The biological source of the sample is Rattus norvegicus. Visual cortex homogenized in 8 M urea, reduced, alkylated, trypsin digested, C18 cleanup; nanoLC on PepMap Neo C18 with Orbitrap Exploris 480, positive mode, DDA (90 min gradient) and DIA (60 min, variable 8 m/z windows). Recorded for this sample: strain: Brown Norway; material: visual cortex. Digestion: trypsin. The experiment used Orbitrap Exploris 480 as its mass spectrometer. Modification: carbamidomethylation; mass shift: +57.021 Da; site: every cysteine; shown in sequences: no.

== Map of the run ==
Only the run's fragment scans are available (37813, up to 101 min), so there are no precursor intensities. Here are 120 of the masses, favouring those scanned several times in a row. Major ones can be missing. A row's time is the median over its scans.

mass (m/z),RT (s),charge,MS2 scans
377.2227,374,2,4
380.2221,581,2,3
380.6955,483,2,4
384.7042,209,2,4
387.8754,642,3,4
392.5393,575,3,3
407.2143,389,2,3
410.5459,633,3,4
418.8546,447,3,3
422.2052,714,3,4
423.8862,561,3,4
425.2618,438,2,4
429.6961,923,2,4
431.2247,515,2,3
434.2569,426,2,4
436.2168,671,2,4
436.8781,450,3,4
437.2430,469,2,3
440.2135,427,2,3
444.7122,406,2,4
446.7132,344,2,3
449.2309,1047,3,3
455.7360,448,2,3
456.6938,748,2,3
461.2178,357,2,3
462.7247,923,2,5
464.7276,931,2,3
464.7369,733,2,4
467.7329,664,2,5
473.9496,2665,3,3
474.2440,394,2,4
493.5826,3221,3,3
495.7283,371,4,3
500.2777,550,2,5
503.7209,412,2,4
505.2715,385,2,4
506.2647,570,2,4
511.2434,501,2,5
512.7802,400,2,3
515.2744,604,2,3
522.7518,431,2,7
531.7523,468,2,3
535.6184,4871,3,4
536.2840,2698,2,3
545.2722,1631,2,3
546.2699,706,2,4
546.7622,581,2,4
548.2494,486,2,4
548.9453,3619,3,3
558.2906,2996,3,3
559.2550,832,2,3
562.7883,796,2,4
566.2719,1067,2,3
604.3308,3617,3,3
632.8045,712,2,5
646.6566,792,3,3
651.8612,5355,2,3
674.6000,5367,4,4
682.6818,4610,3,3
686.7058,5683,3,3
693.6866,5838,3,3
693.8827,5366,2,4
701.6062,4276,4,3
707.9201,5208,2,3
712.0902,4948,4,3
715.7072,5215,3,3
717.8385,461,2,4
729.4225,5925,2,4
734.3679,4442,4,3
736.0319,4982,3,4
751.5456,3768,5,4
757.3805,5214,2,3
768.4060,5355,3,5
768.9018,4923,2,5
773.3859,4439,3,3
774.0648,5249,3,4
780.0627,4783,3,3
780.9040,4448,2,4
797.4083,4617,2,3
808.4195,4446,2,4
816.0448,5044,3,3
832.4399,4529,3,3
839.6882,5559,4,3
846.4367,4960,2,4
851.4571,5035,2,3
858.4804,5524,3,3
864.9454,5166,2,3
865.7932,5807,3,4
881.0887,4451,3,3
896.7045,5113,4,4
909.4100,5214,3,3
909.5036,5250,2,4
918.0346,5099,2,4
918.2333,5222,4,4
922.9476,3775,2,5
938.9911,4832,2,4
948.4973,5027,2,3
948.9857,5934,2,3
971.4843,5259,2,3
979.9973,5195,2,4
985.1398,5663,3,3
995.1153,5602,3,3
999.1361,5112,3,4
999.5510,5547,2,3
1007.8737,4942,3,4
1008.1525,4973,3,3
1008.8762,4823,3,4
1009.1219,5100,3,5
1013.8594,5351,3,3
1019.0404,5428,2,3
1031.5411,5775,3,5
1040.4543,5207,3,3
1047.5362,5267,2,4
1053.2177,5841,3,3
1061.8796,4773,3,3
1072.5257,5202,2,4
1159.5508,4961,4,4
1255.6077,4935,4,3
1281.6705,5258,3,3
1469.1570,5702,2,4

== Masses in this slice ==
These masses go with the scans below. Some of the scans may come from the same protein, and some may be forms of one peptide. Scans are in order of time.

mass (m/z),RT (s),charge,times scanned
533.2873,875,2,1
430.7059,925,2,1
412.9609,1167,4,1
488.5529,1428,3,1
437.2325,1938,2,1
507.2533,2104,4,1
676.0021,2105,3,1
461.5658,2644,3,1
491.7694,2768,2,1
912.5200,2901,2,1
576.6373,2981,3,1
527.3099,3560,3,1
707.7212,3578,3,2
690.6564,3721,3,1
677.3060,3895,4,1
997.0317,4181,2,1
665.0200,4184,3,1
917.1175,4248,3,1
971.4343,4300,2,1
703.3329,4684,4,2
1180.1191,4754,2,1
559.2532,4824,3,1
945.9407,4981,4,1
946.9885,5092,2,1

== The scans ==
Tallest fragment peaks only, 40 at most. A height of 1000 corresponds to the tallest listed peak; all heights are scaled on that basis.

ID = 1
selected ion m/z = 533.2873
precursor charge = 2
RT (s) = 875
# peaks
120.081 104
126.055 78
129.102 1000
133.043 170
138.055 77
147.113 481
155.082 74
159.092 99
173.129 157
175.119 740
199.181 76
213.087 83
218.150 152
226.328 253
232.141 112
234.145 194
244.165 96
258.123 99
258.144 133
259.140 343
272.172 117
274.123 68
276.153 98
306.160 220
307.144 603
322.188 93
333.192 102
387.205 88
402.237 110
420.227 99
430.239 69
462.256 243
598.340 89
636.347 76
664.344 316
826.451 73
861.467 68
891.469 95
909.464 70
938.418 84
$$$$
Annotated peaks: 147.113 (y1), 218.150 (y2), 402.237 (y4), 909.464 (y9), 664.344 (b6), 129.102 (y1-H2O), 306.160 (y6-NH3²⁺), 891.469 (y9-H2O), 636.347 (a6)
Rank 1: RPPSPEPSAK
ID confidence: 0.90
Other contenders: nothing close
From: Spectrin beta chain (Sptbn1, A6JQC5)

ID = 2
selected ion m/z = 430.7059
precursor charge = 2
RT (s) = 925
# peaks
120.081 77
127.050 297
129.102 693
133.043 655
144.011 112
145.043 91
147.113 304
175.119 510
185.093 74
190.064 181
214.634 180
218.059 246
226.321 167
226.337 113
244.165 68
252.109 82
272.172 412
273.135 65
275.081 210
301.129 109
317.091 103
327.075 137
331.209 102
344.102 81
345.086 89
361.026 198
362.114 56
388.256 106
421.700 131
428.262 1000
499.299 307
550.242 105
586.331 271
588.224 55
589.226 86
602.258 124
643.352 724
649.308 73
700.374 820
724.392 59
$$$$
Annotated peaks: 175.119 (y1), 331.209 (y3), 428.262 (y4), 214.634 (y4²⁺), 499.299 (y5), 586.331 (y6), 643.352 (y7), 700.374 (y8), 218.059 (b2), 275.081 (b3), 362.114 (b4), 344.102 (b4-H2O), 133.043 (a1), 190.064 (a2), 421.700 (prec-H2O²⁺)
Rank 1: CGGSAPGVR
ID confidence: 0.99
Other contenders: nothing close
From: Neurocan core protein (Ncan, P55067)

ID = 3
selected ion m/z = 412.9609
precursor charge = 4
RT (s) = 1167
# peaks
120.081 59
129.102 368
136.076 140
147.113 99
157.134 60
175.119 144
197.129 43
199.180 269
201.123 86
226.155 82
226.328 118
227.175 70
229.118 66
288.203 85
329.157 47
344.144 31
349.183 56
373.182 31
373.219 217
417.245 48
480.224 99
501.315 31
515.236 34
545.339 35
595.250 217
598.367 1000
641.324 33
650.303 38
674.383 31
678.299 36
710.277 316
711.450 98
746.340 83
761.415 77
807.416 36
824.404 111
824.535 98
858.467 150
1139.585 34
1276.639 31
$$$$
Annotated peaks: 175.119 (y1), 288.203 (y2), 417.245 (y3), 545.339 (y4), 674.383 (y5), 761.415 (y6), 858.467 (y7), 1139.585 (y10), 1276.639 (y11)
Rank 1: QLMHSGHPSEKEIR
ID confidence: 0.90
Other contenders: nothing close
From: Spectrin beta chain (Sptbn1, A6JQC5)
Likely co-fragmented peptide: IDDMSSR, 2+, precursor 412.18. Ions: 229.118 (b2), 344.144 (b3), 349.183 (y3), 480.224 (y4), 595.250 (y5), 710.277 (y6)

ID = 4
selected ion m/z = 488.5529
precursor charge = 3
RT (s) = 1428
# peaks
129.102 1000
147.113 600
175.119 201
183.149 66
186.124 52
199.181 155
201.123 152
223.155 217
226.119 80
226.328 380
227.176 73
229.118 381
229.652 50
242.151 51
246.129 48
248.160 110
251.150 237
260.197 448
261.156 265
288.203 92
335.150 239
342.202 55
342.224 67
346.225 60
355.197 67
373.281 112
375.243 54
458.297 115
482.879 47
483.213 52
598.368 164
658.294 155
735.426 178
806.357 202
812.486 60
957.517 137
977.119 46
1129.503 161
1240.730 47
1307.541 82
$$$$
Annotated peaks: 175.119 (y1), 335.150 (y2), 806.357 (y6), 1307.541 (y10), 658.294 (b5), 1129.503 (b9), 482.879 (prec-NH3³⁺), 483.213 (prec-NH3³⁺ iso1)
Rank 1: RAWEDAERDCR
ID confidence: 0.90
Other contenders: nothing close
From: Neurocan core protein (Ncan, P55067)

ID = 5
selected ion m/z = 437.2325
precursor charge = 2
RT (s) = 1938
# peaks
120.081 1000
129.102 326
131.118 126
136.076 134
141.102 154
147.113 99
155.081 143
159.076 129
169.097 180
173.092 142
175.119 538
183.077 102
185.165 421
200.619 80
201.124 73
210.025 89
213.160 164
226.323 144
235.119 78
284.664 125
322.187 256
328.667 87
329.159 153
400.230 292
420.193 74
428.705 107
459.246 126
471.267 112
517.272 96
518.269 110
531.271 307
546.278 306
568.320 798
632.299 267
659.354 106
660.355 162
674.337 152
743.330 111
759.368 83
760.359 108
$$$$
Annotated peaks: 175.119 (y1), 400.230 (y4), 200.619 (y4²⁺), 471.267 (y5), 568.320 (y6), 284.664 (y6²⁺), 159.076 (b2), 120.081 (imm(F))
Rank 1: TGFPAPGAR
ID confidence: 0.99
Other contenders: nothing close
From: Neurocan core protein (Ncan, P55067)

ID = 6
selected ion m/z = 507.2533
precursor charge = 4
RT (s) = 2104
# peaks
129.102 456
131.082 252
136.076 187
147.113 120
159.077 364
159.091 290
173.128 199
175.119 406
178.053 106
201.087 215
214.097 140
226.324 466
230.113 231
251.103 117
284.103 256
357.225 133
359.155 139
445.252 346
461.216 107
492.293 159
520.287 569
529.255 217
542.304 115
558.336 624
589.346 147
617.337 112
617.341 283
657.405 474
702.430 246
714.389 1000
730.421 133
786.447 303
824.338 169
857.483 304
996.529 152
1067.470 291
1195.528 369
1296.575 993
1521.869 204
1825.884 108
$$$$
Annotated peaks: 175.119 (y1), 824.338 (y7), 1067.470 (y9), 1195.528 (y10), 1296.575 (y11), 1825.884 (y15), 357.225 (b3), 520.287 (b4), 617.341 (b5), 730.421 (b6), 173.128 (a2), 492.293 (a4), 589.346 (a5), 702.430 (a6), 136.076 (imm(Y))
Rank 1: TVRYPITQSRPGCYGDR
ID confidence: 0.99
Other contenders: nothing close
From: Neurocan core protein (Ncan, P55067)

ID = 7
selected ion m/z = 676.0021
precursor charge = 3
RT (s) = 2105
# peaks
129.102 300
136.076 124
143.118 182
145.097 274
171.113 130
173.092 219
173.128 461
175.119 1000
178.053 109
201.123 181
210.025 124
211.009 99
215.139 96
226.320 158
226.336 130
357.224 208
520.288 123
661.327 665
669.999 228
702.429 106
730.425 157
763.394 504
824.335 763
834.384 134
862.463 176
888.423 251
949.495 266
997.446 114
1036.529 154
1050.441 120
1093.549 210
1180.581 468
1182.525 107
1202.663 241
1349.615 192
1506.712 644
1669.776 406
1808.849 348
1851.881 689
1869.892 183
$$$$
Same neutral mass as scan 6, at another charge and at about the same time. Recurring here: that scan's b3, b4, b6, y1 and y7.
Annotated peaks: 175.119 (y1), 824.335 (y7), 1506.712 (y13), 1669.776 (y14), 201.123 (b2), 357.224 (b3), 520.288 (b4), 730.425 (b6), 1202.663 (b10), 1851.881 (b16), 1050.441 (y9-NH3), 1808.849 (y15-NH3), 173.128 (a2), 702.429 (a6), 669.999 (prec-H2O³⁺), 215.139 (int IT), 136.076 (imm(Y))
Rank 1: TVRYPITQSRPGCYGDR
ID confidence: 0.90
Other contenders: nothing close
From: Neurocan core protein (Ncan, P55067)
Likely co-fragmented peptide: TASGSSVTSLEGTR, 2+, precursor 676.84. Ions: 173.092 (b2), 763.394 (y7), 862.463 (y8), 949.495 (y9), 1036.529 (y10), 1093.549 (y11), 1180.581 (y12)

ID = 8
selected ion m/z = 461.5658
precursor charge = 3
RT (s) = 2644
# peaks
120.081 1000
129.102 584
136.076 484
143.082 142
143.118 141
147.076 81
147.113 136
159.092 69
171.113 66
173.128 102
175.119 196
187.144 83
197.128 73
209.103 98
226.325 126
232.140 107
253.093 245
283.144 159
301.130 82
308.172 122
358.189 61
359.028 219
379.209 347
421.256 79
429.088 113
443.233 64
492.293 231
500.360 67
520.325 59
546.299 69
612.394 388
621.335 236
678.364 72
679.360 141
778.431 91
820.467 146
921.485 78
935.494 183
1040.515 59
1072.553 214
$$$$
Annotated peaks: 175.119 (y1), 232.140 (y2), 379.209 (y3), 492.293 (y4), 621.335 (y5), 820.467 (y7), 935.494 (y8), 1072.553 (y9), 358.189 (y9³⁺), 283.144 (a2), 253.093 (int HD), 301.130 (int YH), 120.081 (imm(F)), 136.076 (imm(Y))
Rank 1: FYHDAKEIFGR
ID confidence: 0.99
Other contenders: nothing close
From: Spectrin beta chain (Sptbn1, A6JQC5)
Likely co-fragmented peptide: AHVIVMAATNRPNSIDPALRR, 5+, precursor 461.26. Ions: 209.103 (b2), 308.172 (b3), 421.256 (b4), 520.325 (b5), 612.394 (y5)

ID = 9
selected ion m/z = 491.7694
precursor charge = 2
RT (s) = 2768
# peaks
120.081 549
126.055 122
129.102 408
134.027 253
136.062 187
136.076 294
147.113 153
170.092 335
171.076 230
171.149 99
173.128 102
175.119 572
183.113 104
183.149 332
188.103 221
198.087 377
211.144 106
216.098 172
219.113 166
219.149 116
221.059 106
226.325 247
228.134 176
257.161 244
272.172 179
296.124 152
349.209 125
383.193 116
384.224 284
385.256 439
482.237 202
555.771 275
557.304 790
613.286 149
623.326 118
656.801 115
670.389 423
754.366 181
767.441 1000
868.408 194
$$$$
Annotated peaks: 175.119 (y1), 272.172 (y2), 385.256 (y3), 557.304 (y5), 670.389 (y6), 767.441 (y7), 384.224 (y7²⁺), 216.098 (b2), 198.087 (b2-H2O), 296.124 (b3-NH3), 188.103 (a2), 183.149 (int PL-CO), 211.144 (int PL), 383.193 (int PLGD)
Rank 1: QSPLGDIPR
ID confidence: 0.99
Other contenders: nothing close
From: Neurocan core protein (Ncan, P55067)

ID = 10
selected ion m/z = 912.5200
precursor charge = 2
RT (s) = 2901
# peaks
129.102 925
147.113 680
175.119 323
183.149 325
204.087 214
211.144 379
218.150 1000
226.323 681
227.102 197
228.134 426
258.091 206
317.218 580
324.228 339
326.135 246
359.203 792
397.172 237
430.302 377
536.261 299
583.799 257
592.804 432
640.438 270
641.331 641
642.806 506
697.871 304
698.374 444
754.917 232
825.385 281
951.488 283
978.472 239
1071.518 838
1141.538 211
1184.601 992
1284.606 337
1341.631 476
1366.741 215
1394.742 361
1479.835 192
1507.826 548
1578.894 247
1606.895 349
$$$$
Annotated peaks: 147.113 (y1), 218.150 (y2), 317.218 (y3), 430.302 (y4), 640.438 (y6), 228.134 (b2), 1071.518 (b10), 536.261 (b10²⁺), 1184.601 (b11), 592.804 (b11²⁺), 641.331 (b12²⁺), 1394.742 (b13), 697.871 (b13²⁺), 1507.826 (b14), 1606.895 (b15), 129.102 (y1-H2O), 1578.894 (y15-H2O), 583.799 (b11-H2O²⁺), 1366.741 (a13), 1479.835 (a14), 183.149 (int LP-CO), 211.144 (int LP), 324.228 (int LPI), 698.374 (b13²⁺ iso1)
Rank 1: VQTASGQRQDLPILVAK
ID confidence: 0.99
Other contenders: nothing close
From: Neurocan core protein (Ncan, P55067)

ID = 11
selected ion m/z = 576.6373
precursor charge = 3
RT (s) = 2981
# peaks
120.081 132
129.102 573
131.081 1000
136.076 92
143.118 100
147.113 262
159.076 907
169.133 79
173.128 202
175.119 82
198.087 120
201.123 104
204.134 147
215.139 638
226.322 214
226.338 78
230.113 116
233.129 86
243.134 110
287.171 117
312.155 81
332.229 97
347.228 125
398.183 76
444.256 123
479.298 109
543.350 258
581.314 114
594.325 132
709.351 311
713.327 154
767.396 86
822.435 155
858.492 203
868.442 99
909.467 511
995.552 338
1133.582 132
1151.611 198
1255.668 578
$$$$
Annotated peaks: 147.113 (y1), 347.228 (y3), 543.350 (y5), 858.492 (y8), 995.552 (y9), 1255.668 (y11), 159.076 (b2), 230.113 (b3), 129.102 (y1-H2O), 215.139 (y4-NH3²⁺), 131.081 (a2), 173.128 (int SL-CO), 201.123 (int SL), 398.183 (int PYH), 713.327 (int PYHSEV), 136.076 (imm(Y))
Rank 1: SAASGVPYHSEVPVSLK
ID confidence: 0.99
Other contenders: nothing close
From: Spectrin beta chain (Sptbn1, A6JQC5)

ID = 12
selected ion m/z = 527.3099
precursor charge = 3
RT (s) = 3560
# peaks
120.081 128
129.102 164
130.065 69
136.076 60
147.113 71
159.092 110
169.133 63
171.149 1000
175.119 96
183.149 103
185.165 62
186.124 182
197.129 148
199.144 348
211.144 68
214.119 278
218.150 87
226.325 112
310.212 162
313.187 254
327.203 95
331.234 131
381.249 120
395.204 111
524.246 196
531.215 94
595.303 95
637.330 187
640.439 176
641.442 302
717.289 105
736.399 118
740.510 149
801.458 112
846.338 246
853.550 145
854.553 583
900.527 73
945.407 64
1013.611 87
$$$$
Annotated peaks: 175.119 (y1), 801.458 (y7), 900.527 (y8), 1013.611 (y9)
Rank 1: QDLPILVAKDNVVR
ID confidence: 0.90
Other contenders: nothing close
From: Neurocan core protein (Ncan, P55067)
Likely co-fragmented peptide: RDDGSWEVIEGYR, 3+, precursor 527.91. Ions: 395.204 (y3), 524.246 (y4), 531.215 (b5), 637.330 (y5), 736.399 (y6), 846.338 (b7), 945.407 (b8)

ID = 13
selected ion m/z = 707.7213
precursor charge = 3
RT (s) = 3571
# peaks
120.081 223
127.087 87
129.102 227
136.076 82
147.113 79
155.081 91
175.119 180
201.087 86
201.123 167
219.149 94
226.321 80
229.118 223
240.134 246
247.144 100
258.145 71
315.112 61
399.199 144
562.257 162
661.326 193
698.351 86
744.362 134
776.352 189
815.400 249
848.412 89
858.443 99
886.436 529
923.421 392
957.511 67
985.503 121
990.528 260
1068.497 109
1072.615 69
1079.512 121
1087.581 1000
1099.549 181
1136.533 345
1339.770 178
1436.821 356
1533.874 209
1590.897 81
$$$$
Annotated peaks: 147.113 (y1), 1072.615 (y10), 1339.770 (y13), 1436.821 (y14), 1533.874 (y15), 1590.897 (y16), 258.145 (b3), 129.102 (y1-H2O), 240.134 (b3-H2O)
Rank 1: GTVLCGPPPAVENASLVGVRK
ID confidence: 0.90
Other contenders: nothing close
From: Neurocan core protein (Ncan, P55067)
Likely co-fragmented peptide: RGTGGVDTAAVGGVFDVSNADR, 3+, precursor 707.68. Ions: 175.119 (y1), 562.257 (y5), 661.326 (y6), 744.362 (b8), 776.352 (y7), 815.400 (b9), 886.436 (b10), 923.421 (y8), 985.503 (b11), 1079.512 (y10), 1099.549 (b13), 1136.533 (y11)

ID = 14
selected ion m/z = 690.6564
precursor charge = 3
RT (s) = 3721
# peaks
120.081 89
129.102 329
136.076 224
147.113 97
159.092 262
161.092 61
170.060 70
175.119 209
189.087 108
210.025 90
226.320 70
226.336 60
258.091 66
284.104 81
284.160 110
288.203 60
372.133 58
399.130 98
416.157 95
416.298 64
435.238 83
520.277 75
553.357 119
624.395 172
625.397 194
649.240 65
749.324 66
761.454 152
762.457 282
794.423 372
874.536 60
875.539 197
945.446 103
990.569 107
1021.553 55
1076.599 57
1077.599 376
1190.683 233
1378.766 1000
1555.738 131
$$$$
Annotated peaks: 147.113 (y1), 435.238 (y3), 794.423 (y6), 1021.553 (y8), 1555.738 (y12), 416.157 (b3), 129.102 (y1-H2O), 284.104 (b2-NH3), 399.130 (b3-NH3), 372.133 (int PCN), 649.240 (int PCNYN), 136.076 (imm(Y)), 159.092 (imm(W))
Rank 1: WNDVPCNYNLPYVCKK
ID confidence: 0.90
Other contenders: nothing close
From: Neurocan core protein (Ncan, P55067)

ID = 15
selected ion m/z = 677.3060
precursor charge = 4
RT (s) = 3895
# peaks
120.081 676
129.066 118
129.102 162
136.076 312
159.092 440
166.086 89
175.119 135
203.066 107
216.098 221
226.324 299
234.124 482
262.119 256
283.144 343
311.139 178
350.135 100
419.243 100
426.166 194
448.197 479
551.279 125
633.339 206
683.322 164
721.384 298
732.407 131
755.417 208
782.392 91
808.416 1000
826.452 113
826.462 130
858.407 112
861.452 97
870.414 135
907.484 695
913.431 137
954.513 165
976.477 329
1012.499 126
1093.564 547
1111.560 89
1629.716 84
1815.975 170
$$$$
Annotated peaks: 175.119 (y1), 683.322 (y6), 782.392 (y7), 913.431 (y8), 1012.499 (y9), 1111.560 (y10), 1629.716 (y15), 1093.564 (y10-H2O), 120.081 (imm(F))
Rank 1: EKQPDNFFAGGEDCVVMVAHENGR
ID confidence: 0.90
Other contenders: nothing close
From: Neurocan core protein (Ncan, P55067)
Likely co-fragmented peptide: RLQQTQAQVDEVVDIMR, 3+, precursor 677.02. Ions: 419.243 (y3), 633.339 (y5), 732.407 (y6), 755.417 (b6), 826.452 (b7), 861.452 (y7), 954.513 (b8), 976.477 (y8)

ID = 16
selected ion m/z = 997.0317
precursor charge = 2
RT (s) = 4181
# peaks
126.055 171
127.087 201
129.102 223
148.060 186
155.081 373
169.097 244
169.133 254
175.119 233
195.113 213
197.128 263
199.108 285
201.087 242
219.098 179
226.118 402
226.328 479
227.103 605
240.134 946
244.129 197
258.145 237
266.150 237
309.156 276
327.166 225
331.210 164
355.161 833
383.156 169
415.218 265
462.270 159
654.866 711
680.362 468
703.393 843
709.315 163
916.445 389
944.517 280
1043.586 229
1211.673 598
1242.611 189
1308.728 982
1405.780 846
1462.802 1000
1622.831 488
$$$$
Compared with scan 13, the neutral mass is about 128.09 Da lighter. The peaks in common include that scan's b3. Moved by the same mass: scan 13's y10 to 944.517 (y9 here), y13 to 1211.673 (y12 here), y14 to 1308.728 (y13 here), y15 to 1405.780 (y14 here), y16 to 1462.802 (y15 here).
Annotated peaks: 175.119 (y1), 331.210 (y3), 944.517 (y9), 1043.586 (y10), 1211.673 (y12), 1308.728 (y13), 654.866 (y13²⁺), 1405.780 (y14), 703.393 (y14²⁺), 1462.802 (y15), 1622.831 (y16), 258.145 (b3), 240.134 (b3-H2O), 127.087 (int GP-CO), 155.081 (int GP), 169.097 (int PA), 195.113 (int PP), 266.150 (int PPA), 462.270 (int PPPAV)
Rank 1: GTVLCGPPPAVENASLVGVR
ID confidence: 0.99
Other contenders: nothing close
From: Neurocan core protein (Ncan, P55067)

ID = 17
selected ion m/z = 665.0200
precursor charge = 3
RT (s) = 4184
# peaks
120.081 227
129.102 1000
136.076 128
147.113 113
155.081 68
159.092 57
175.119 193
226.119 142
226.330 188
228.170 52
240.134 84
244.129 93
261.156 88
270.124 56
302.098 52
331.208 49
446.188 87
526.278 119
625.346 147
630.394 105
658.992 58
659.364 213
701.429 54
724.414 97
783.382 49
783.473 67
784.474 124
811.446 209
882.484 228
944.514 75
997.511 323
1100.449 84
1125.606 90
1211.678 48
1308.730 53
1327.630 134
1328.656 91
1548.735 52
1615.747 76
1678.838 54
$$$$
Same neutral mass as scan 16, at another charge and at about the same time. The peaks in common include that scan's y1, y3, y9, y12 and y13.
Annotated peaks: 175.119 (y1), 331.208 (y3), 630.394 (y6), 701.429 (y7), 944.514 (y9), 1211.678 (y12), 1308.730 (y13), 240.134 (b3-H2O)
Rank 1: GTVLCGPPPAVENASLVGVR
ID confidence: 0.90
Other contenders: nothing close
From: Neurocan core protein (Ncan, P55067)

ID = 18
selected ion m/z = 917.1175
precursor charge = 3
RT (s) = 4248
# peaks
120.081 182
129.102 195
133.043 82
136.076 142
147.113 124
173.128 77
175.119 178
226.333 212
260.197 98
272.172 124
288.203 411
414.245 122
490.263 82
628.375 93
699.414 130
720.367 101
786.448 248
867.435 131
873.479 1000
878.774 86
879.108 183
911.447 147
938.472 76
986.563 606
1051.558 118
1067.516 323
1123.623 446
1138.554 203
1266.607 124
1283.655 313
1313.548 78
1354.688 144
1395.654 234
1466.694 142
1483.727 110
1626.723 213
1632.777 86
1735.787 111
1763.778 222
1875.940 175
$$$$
Annotated peaks: 175.119 (y1), 272.172 (y2), 414.245 (y4), 628.375 (y6), 699.414 (y7), 786.448 (y8), 873.479 (y9), 986.563 (y10), 1123.623 (y11), 1283.655 (y12), 1354.688 (y13), 1483.727 (y14), 878.774 (y24³⁺), 720.367 (b6), 867.435 (b7), 938.472 (b8), 1067.516 (b9), 1138.554 (b10), 1266.607 (b11), 1395.654 (b12), 1466.694 (b13), 1626.723 (b14), 1763.778 (b15), 1735.787 (a15), 911.447 (prec-NH3³⁺), 120.081 (imm(F)), 133.043 (imm(C(cam))), 136.076 (imm(Y)), 879.108 (y24³⁺ iso1)
Rank 1: DRYALTFAEAQEACHLSSATIAAPR
ID confidence: 0.99
Other contenders: nothing close
From: Neurocan core protein (Ncan, P55067)

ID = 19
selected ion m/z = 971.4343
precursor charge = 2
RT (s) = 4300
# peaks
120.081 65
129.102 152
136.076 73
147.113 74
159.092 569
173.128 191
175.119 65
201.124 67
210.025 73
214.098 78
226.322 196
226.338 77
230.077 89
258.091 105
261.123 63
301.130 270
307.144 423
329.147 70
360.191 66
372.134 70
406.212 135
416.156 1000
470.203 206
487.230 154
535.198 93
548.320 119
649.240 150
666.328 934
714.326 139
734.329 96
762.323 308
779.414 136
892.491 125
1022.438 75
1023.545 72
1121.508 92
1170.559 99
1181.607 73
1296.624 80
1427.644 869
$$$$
Compared with scan 14, the neutral mass is about 128.09 Da lighter. The peaks in common include that scan's b3 and y1. Moved by the same mass: scan 14's y3 to 307.144 (y2 here), y6 to 666.328 (y5 here), y12 to 1427.644 (y11 here).
Annotated peaks: 147.113 (y1), 307.144 (y2), 406.212 (y3), 666.328 (y5), 779.414 (y6), 1170.559 (y9), 1427.644 (y11), 714.326 (y11²⁺), 301.130 (b2), 416.156 (b3), 129.102 (y1-H2O), 230.077 (int ND), 258.091 (int PC), 261.123 (int PY), 329.147 (int NDV), 360.191 (int PYV), 372.134 (int PCN), 535.198 (int PCNY), 649.240 (int PCNYN), 762.323 (int PCNYNL), 136.076 (imm(Y)), 159.092 (imm(W))
Rank 1: WNDVPCNYNLPYVCK
ID confidence: 0.99
Other contenders: nothing close
From: Neurocan core protein (Ncan, P55067)

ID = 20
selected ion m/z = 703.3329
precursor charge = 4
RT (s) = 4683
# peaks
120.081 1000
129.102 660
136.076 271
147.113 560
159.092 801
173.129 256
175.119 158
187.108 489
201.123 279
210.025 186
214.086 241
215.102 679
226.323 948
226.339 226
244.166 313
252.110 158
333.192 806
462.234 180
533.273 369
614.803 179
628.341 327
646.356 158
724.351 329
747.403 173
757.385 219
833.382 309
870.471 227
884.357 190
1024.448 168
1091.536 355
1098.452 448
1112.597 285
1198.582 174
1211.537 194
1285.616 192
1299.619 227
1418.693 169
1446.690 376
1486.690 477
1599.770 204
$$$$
Annotated peaks: 147.113 (y1), 333.192 (y2), 462.234 (y3), 533.273 (y4), 646.356 (y5), 747.403 (y6), 1091.536 (y10), 614.803 (y11²⁺), 1285.616 (y12), 1486.690 (y14), 1599.770 (y15), 215.102 (b2), 1098.452 (b10), 1211.537 (b11), 129.102 (y1-H2O), 628.341 (y5-H2O), 187.108 (a2), 173.129 (int TV-CO), 201.123 (int TV), 252.110 (int NH), 159.092 (imm(W))
Rank 1: VDTVNHMADDLINSGHSDAATIAEWK
ID confidence: 0.99
Other contenders: nothing close
From: Spectrin beta chain (Sptbn1, A6JQC5)

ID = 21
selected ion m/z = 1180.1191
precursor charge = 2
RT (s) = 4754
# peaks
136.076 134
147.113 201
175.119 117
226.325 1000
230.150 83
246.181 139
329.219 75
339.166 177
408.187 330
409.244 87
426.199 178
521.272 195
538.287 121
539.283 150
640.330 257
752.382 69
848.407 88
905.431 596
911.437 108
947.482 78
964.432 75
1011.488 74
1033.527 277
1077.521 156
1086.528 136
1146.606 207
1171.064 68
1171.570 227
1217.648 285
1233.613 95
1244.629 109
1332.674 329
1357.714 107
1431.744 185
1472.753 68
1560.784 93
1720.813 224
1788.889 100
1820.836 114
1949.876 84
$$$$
Annotated peaks: 175.119 (y1), 1357.714 (y13), 1472.753 (y14), 1788.889 (y17), 230.150 (b2), 329.219 (b3)
Rank 1: TKVIESTQDLGNDLAGVMALQR
ID confidence: 0.90
Other contenders: nothing close
From: Spectrin beta chain (Sptbn1, A6JQC5)
Likely co-fragmented peptide: ADYDRETLLGVQEDVDEYVK, 2+, precursor 1179.06. Ions: 147.113 (y1), 246.181 (y2), 409.244 (y3), 538.287 (y4), 752.382 (y6), 964.432 (b8), 1077.521 (b9), 1233.613 (b11)

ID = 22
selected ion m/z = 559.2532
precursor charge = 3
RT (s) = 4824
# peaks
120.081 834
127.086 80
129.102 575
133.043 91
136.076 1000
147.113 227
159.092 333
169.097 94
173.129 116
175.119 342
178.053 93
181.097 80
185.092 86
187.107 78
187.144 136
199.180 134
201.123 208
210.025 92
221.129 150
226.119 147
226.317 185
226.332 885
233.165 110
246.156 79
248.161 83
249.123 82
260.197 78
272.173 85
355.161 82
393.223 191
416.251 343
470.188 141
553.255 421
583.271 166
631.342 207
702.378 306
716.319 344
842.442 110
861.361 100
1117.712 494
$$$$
Annotated peaks: 175.119 (y1), 246.156 (y2), 393.223 (y3), 553.255 (y4), 716.319 (y5), 470.188 (b4), 583.271 (b5), 861.361 (b7), 185.092 (a2), 355.161 (int PQE), 120.081 (imm(F)), 133.043 (imm(C(cam))), 136.076 (imm(Y))
Rank 1: DPQELYDVYCFAR
ID confidence: 0.99
Other contenders: nothing close
From: Neurocan core protein (Ncan, P55067)

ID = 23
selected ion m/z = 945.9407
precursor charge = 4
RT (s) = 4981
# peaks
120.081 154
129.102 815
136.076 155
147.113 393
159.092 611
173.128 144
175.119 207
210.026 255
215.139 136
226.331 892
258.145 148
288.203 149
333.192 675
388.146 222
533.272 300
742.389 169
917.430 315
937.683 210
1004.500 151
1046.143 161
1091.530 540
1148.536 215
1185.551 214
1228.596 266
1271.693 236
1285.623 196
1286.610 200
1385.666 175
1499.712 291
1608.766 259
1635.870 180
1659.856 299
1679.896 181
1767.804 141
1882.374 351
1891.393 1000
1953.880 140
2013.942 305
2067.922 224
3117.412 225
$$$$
Compared with scan 20, the neutral mass is about 970.43 Da heavier. Shared peaks include that scan's y1, y2, y4, y10 and y12. Shifted by that mass: that scan's b2 to 1185.551 (b11 here).
Annotated peaks: 147.113 (y1), 333.192 (y2), 533.272 (y4), 1004.500 (y9), 1091.530 (y10), 1228.596 (y11), 1285.623 (y12), 2013.942 (y19), 388.146 (b4), 1185.551 (b11), 1286.610 (b12), 1385.666 (b13), 1499.712 (b14), 1767.804 (b16), 1953.880 (b18), 129.102 (y1-H2O), 3117.412 (b30-H2O), 215.139 (int TI), 159.092 (imm(W))
Rank 1: DTGNIGQERVDTVNHMADDLINSGHSDAATIAEWK
ID confidence: 0.90
Other contenders: nothing close
From: Spectrin beta chain (Sptbn1, A6JQC5)

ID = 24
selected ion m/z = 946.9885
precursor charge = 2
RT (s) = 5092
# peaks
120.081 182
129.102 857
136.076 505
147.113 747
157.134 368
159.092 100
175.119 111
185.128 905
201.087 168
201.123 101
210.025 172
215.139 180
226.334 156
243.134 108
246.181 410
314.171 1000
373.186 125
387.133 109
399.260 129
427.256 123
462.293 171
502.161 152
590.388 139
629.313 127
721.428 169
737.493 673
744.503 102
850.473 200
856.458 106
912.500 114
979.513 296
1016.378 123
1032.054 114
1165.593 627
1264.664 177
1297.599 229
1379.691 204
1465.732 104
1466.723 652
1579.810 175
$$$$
Annotated peaks: 147.113 (y1), 462.293 (y4), 590.388 (y5), 721.428 (y6), 850.473 (y7), 979.513 (y8), 1165.593 (y9), 1264.664 (y10), 1379.691 (y11), 1466.723 (y12), 1579.810 (y13), 185.128 (b2), 314.171 (b3), 427.256 (b4), 629.313 (b6), 129.102 (y1-H2O), 157.134 (a2), 399.260 (a4), 201.087 (int AE), 201.123 (int IS), 215.139 (int TL), 243.134 (int EI), 159.092 (imm(W))
Rank 1: LAEISDVWEEMKTTLK
ID confidence: 0.99
Other contenders: nothing close
From: Spectrin beta chain (Sptbn1, A6JQC5)

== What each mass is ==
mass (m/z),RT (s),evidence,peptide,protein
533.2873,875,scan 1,RPPSPEPSAK,Sptbn1
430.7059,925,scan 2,CGGSAPGVR,Ncan
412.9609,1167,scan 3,QLMHSGHPSEKEIR,Sptbn1
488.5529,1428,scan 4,RAWEDAERDCR,Ncan
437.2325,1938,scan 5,TGFPAPGAR,Ncan
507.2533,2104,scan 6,TVRYPITQSRPGCYGDR,Ncan
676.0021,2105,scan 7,TVRYPITQSRPGCYGDR,Ncan
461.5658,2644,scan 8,FYHDAKEIFGR,Sptbn1
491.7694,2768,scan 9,QSPLGDIPR,Ncan
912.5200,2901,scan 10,VQTASGQRQDLPILVAK,Ncan
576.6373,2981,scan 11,SAASGVPYHSEVPVSLK,Sptbn1
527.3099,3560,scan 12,QDLPILVAKDNVVR,Ncan
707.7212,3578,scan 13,GTVLCGPPPAVENASLVGVRK,Ncan
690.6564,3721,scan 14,WNDVPCNYNLPYVCKK,Ncan
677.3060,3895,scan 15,EKQPDNFFAGGEDCVVMVAHENGR,Ncan
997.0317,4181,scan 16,GTVLCGPPPAVENASLVGVR,Ncan
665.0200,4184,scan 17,GTVLCGPPPAVENASLVGVR,Ncan
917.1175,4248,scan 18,DRYALTFAEAQEACHLSSATIAAPR,Ncan
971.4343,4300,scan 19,WNDVPCNYNLPYVCK,Ncan
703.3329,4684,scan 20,VDTVNHMADDLINSGHSDAATIAEWK,Sptbn1
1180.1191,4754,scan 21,TKVIESTQDLGNDLAGVMALQR,Sptbn1
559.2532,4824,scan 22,DPQELYDVYCFAR,Ncan
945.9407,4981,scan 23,DTGNIGQERVDTVNHMADDLINSGHSDAATIAEWK,Sptbn1
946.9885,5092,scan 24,LAEISDVWEEMKTTLK,Sptbn1

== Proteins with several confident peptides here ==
- Scans 1, 3, 8, 11, 20, 21, 23 and 24: 8 peptides of Spectrin beta chain (Sptbn1, A6JQC5). These scans cover residues 914-927, 975-996, 1037-1052, 1746-1780, 1810-1820, 2099-2108 and 2241-2257 of its 2363 residues.
- Scans 2, 4, 5, 6, 7, 9, 10, 12, 13, 14, 15, 16, 17, 18, 19 and 22: 14 peptides of Neurocan core protein (Ncan, P55067). These scans cover residues 66-74, 80-101, 168-192, 214-230, 243-255, 324-332, 341-349, 1048-1058 and 1112-1172 of its 1257 residues.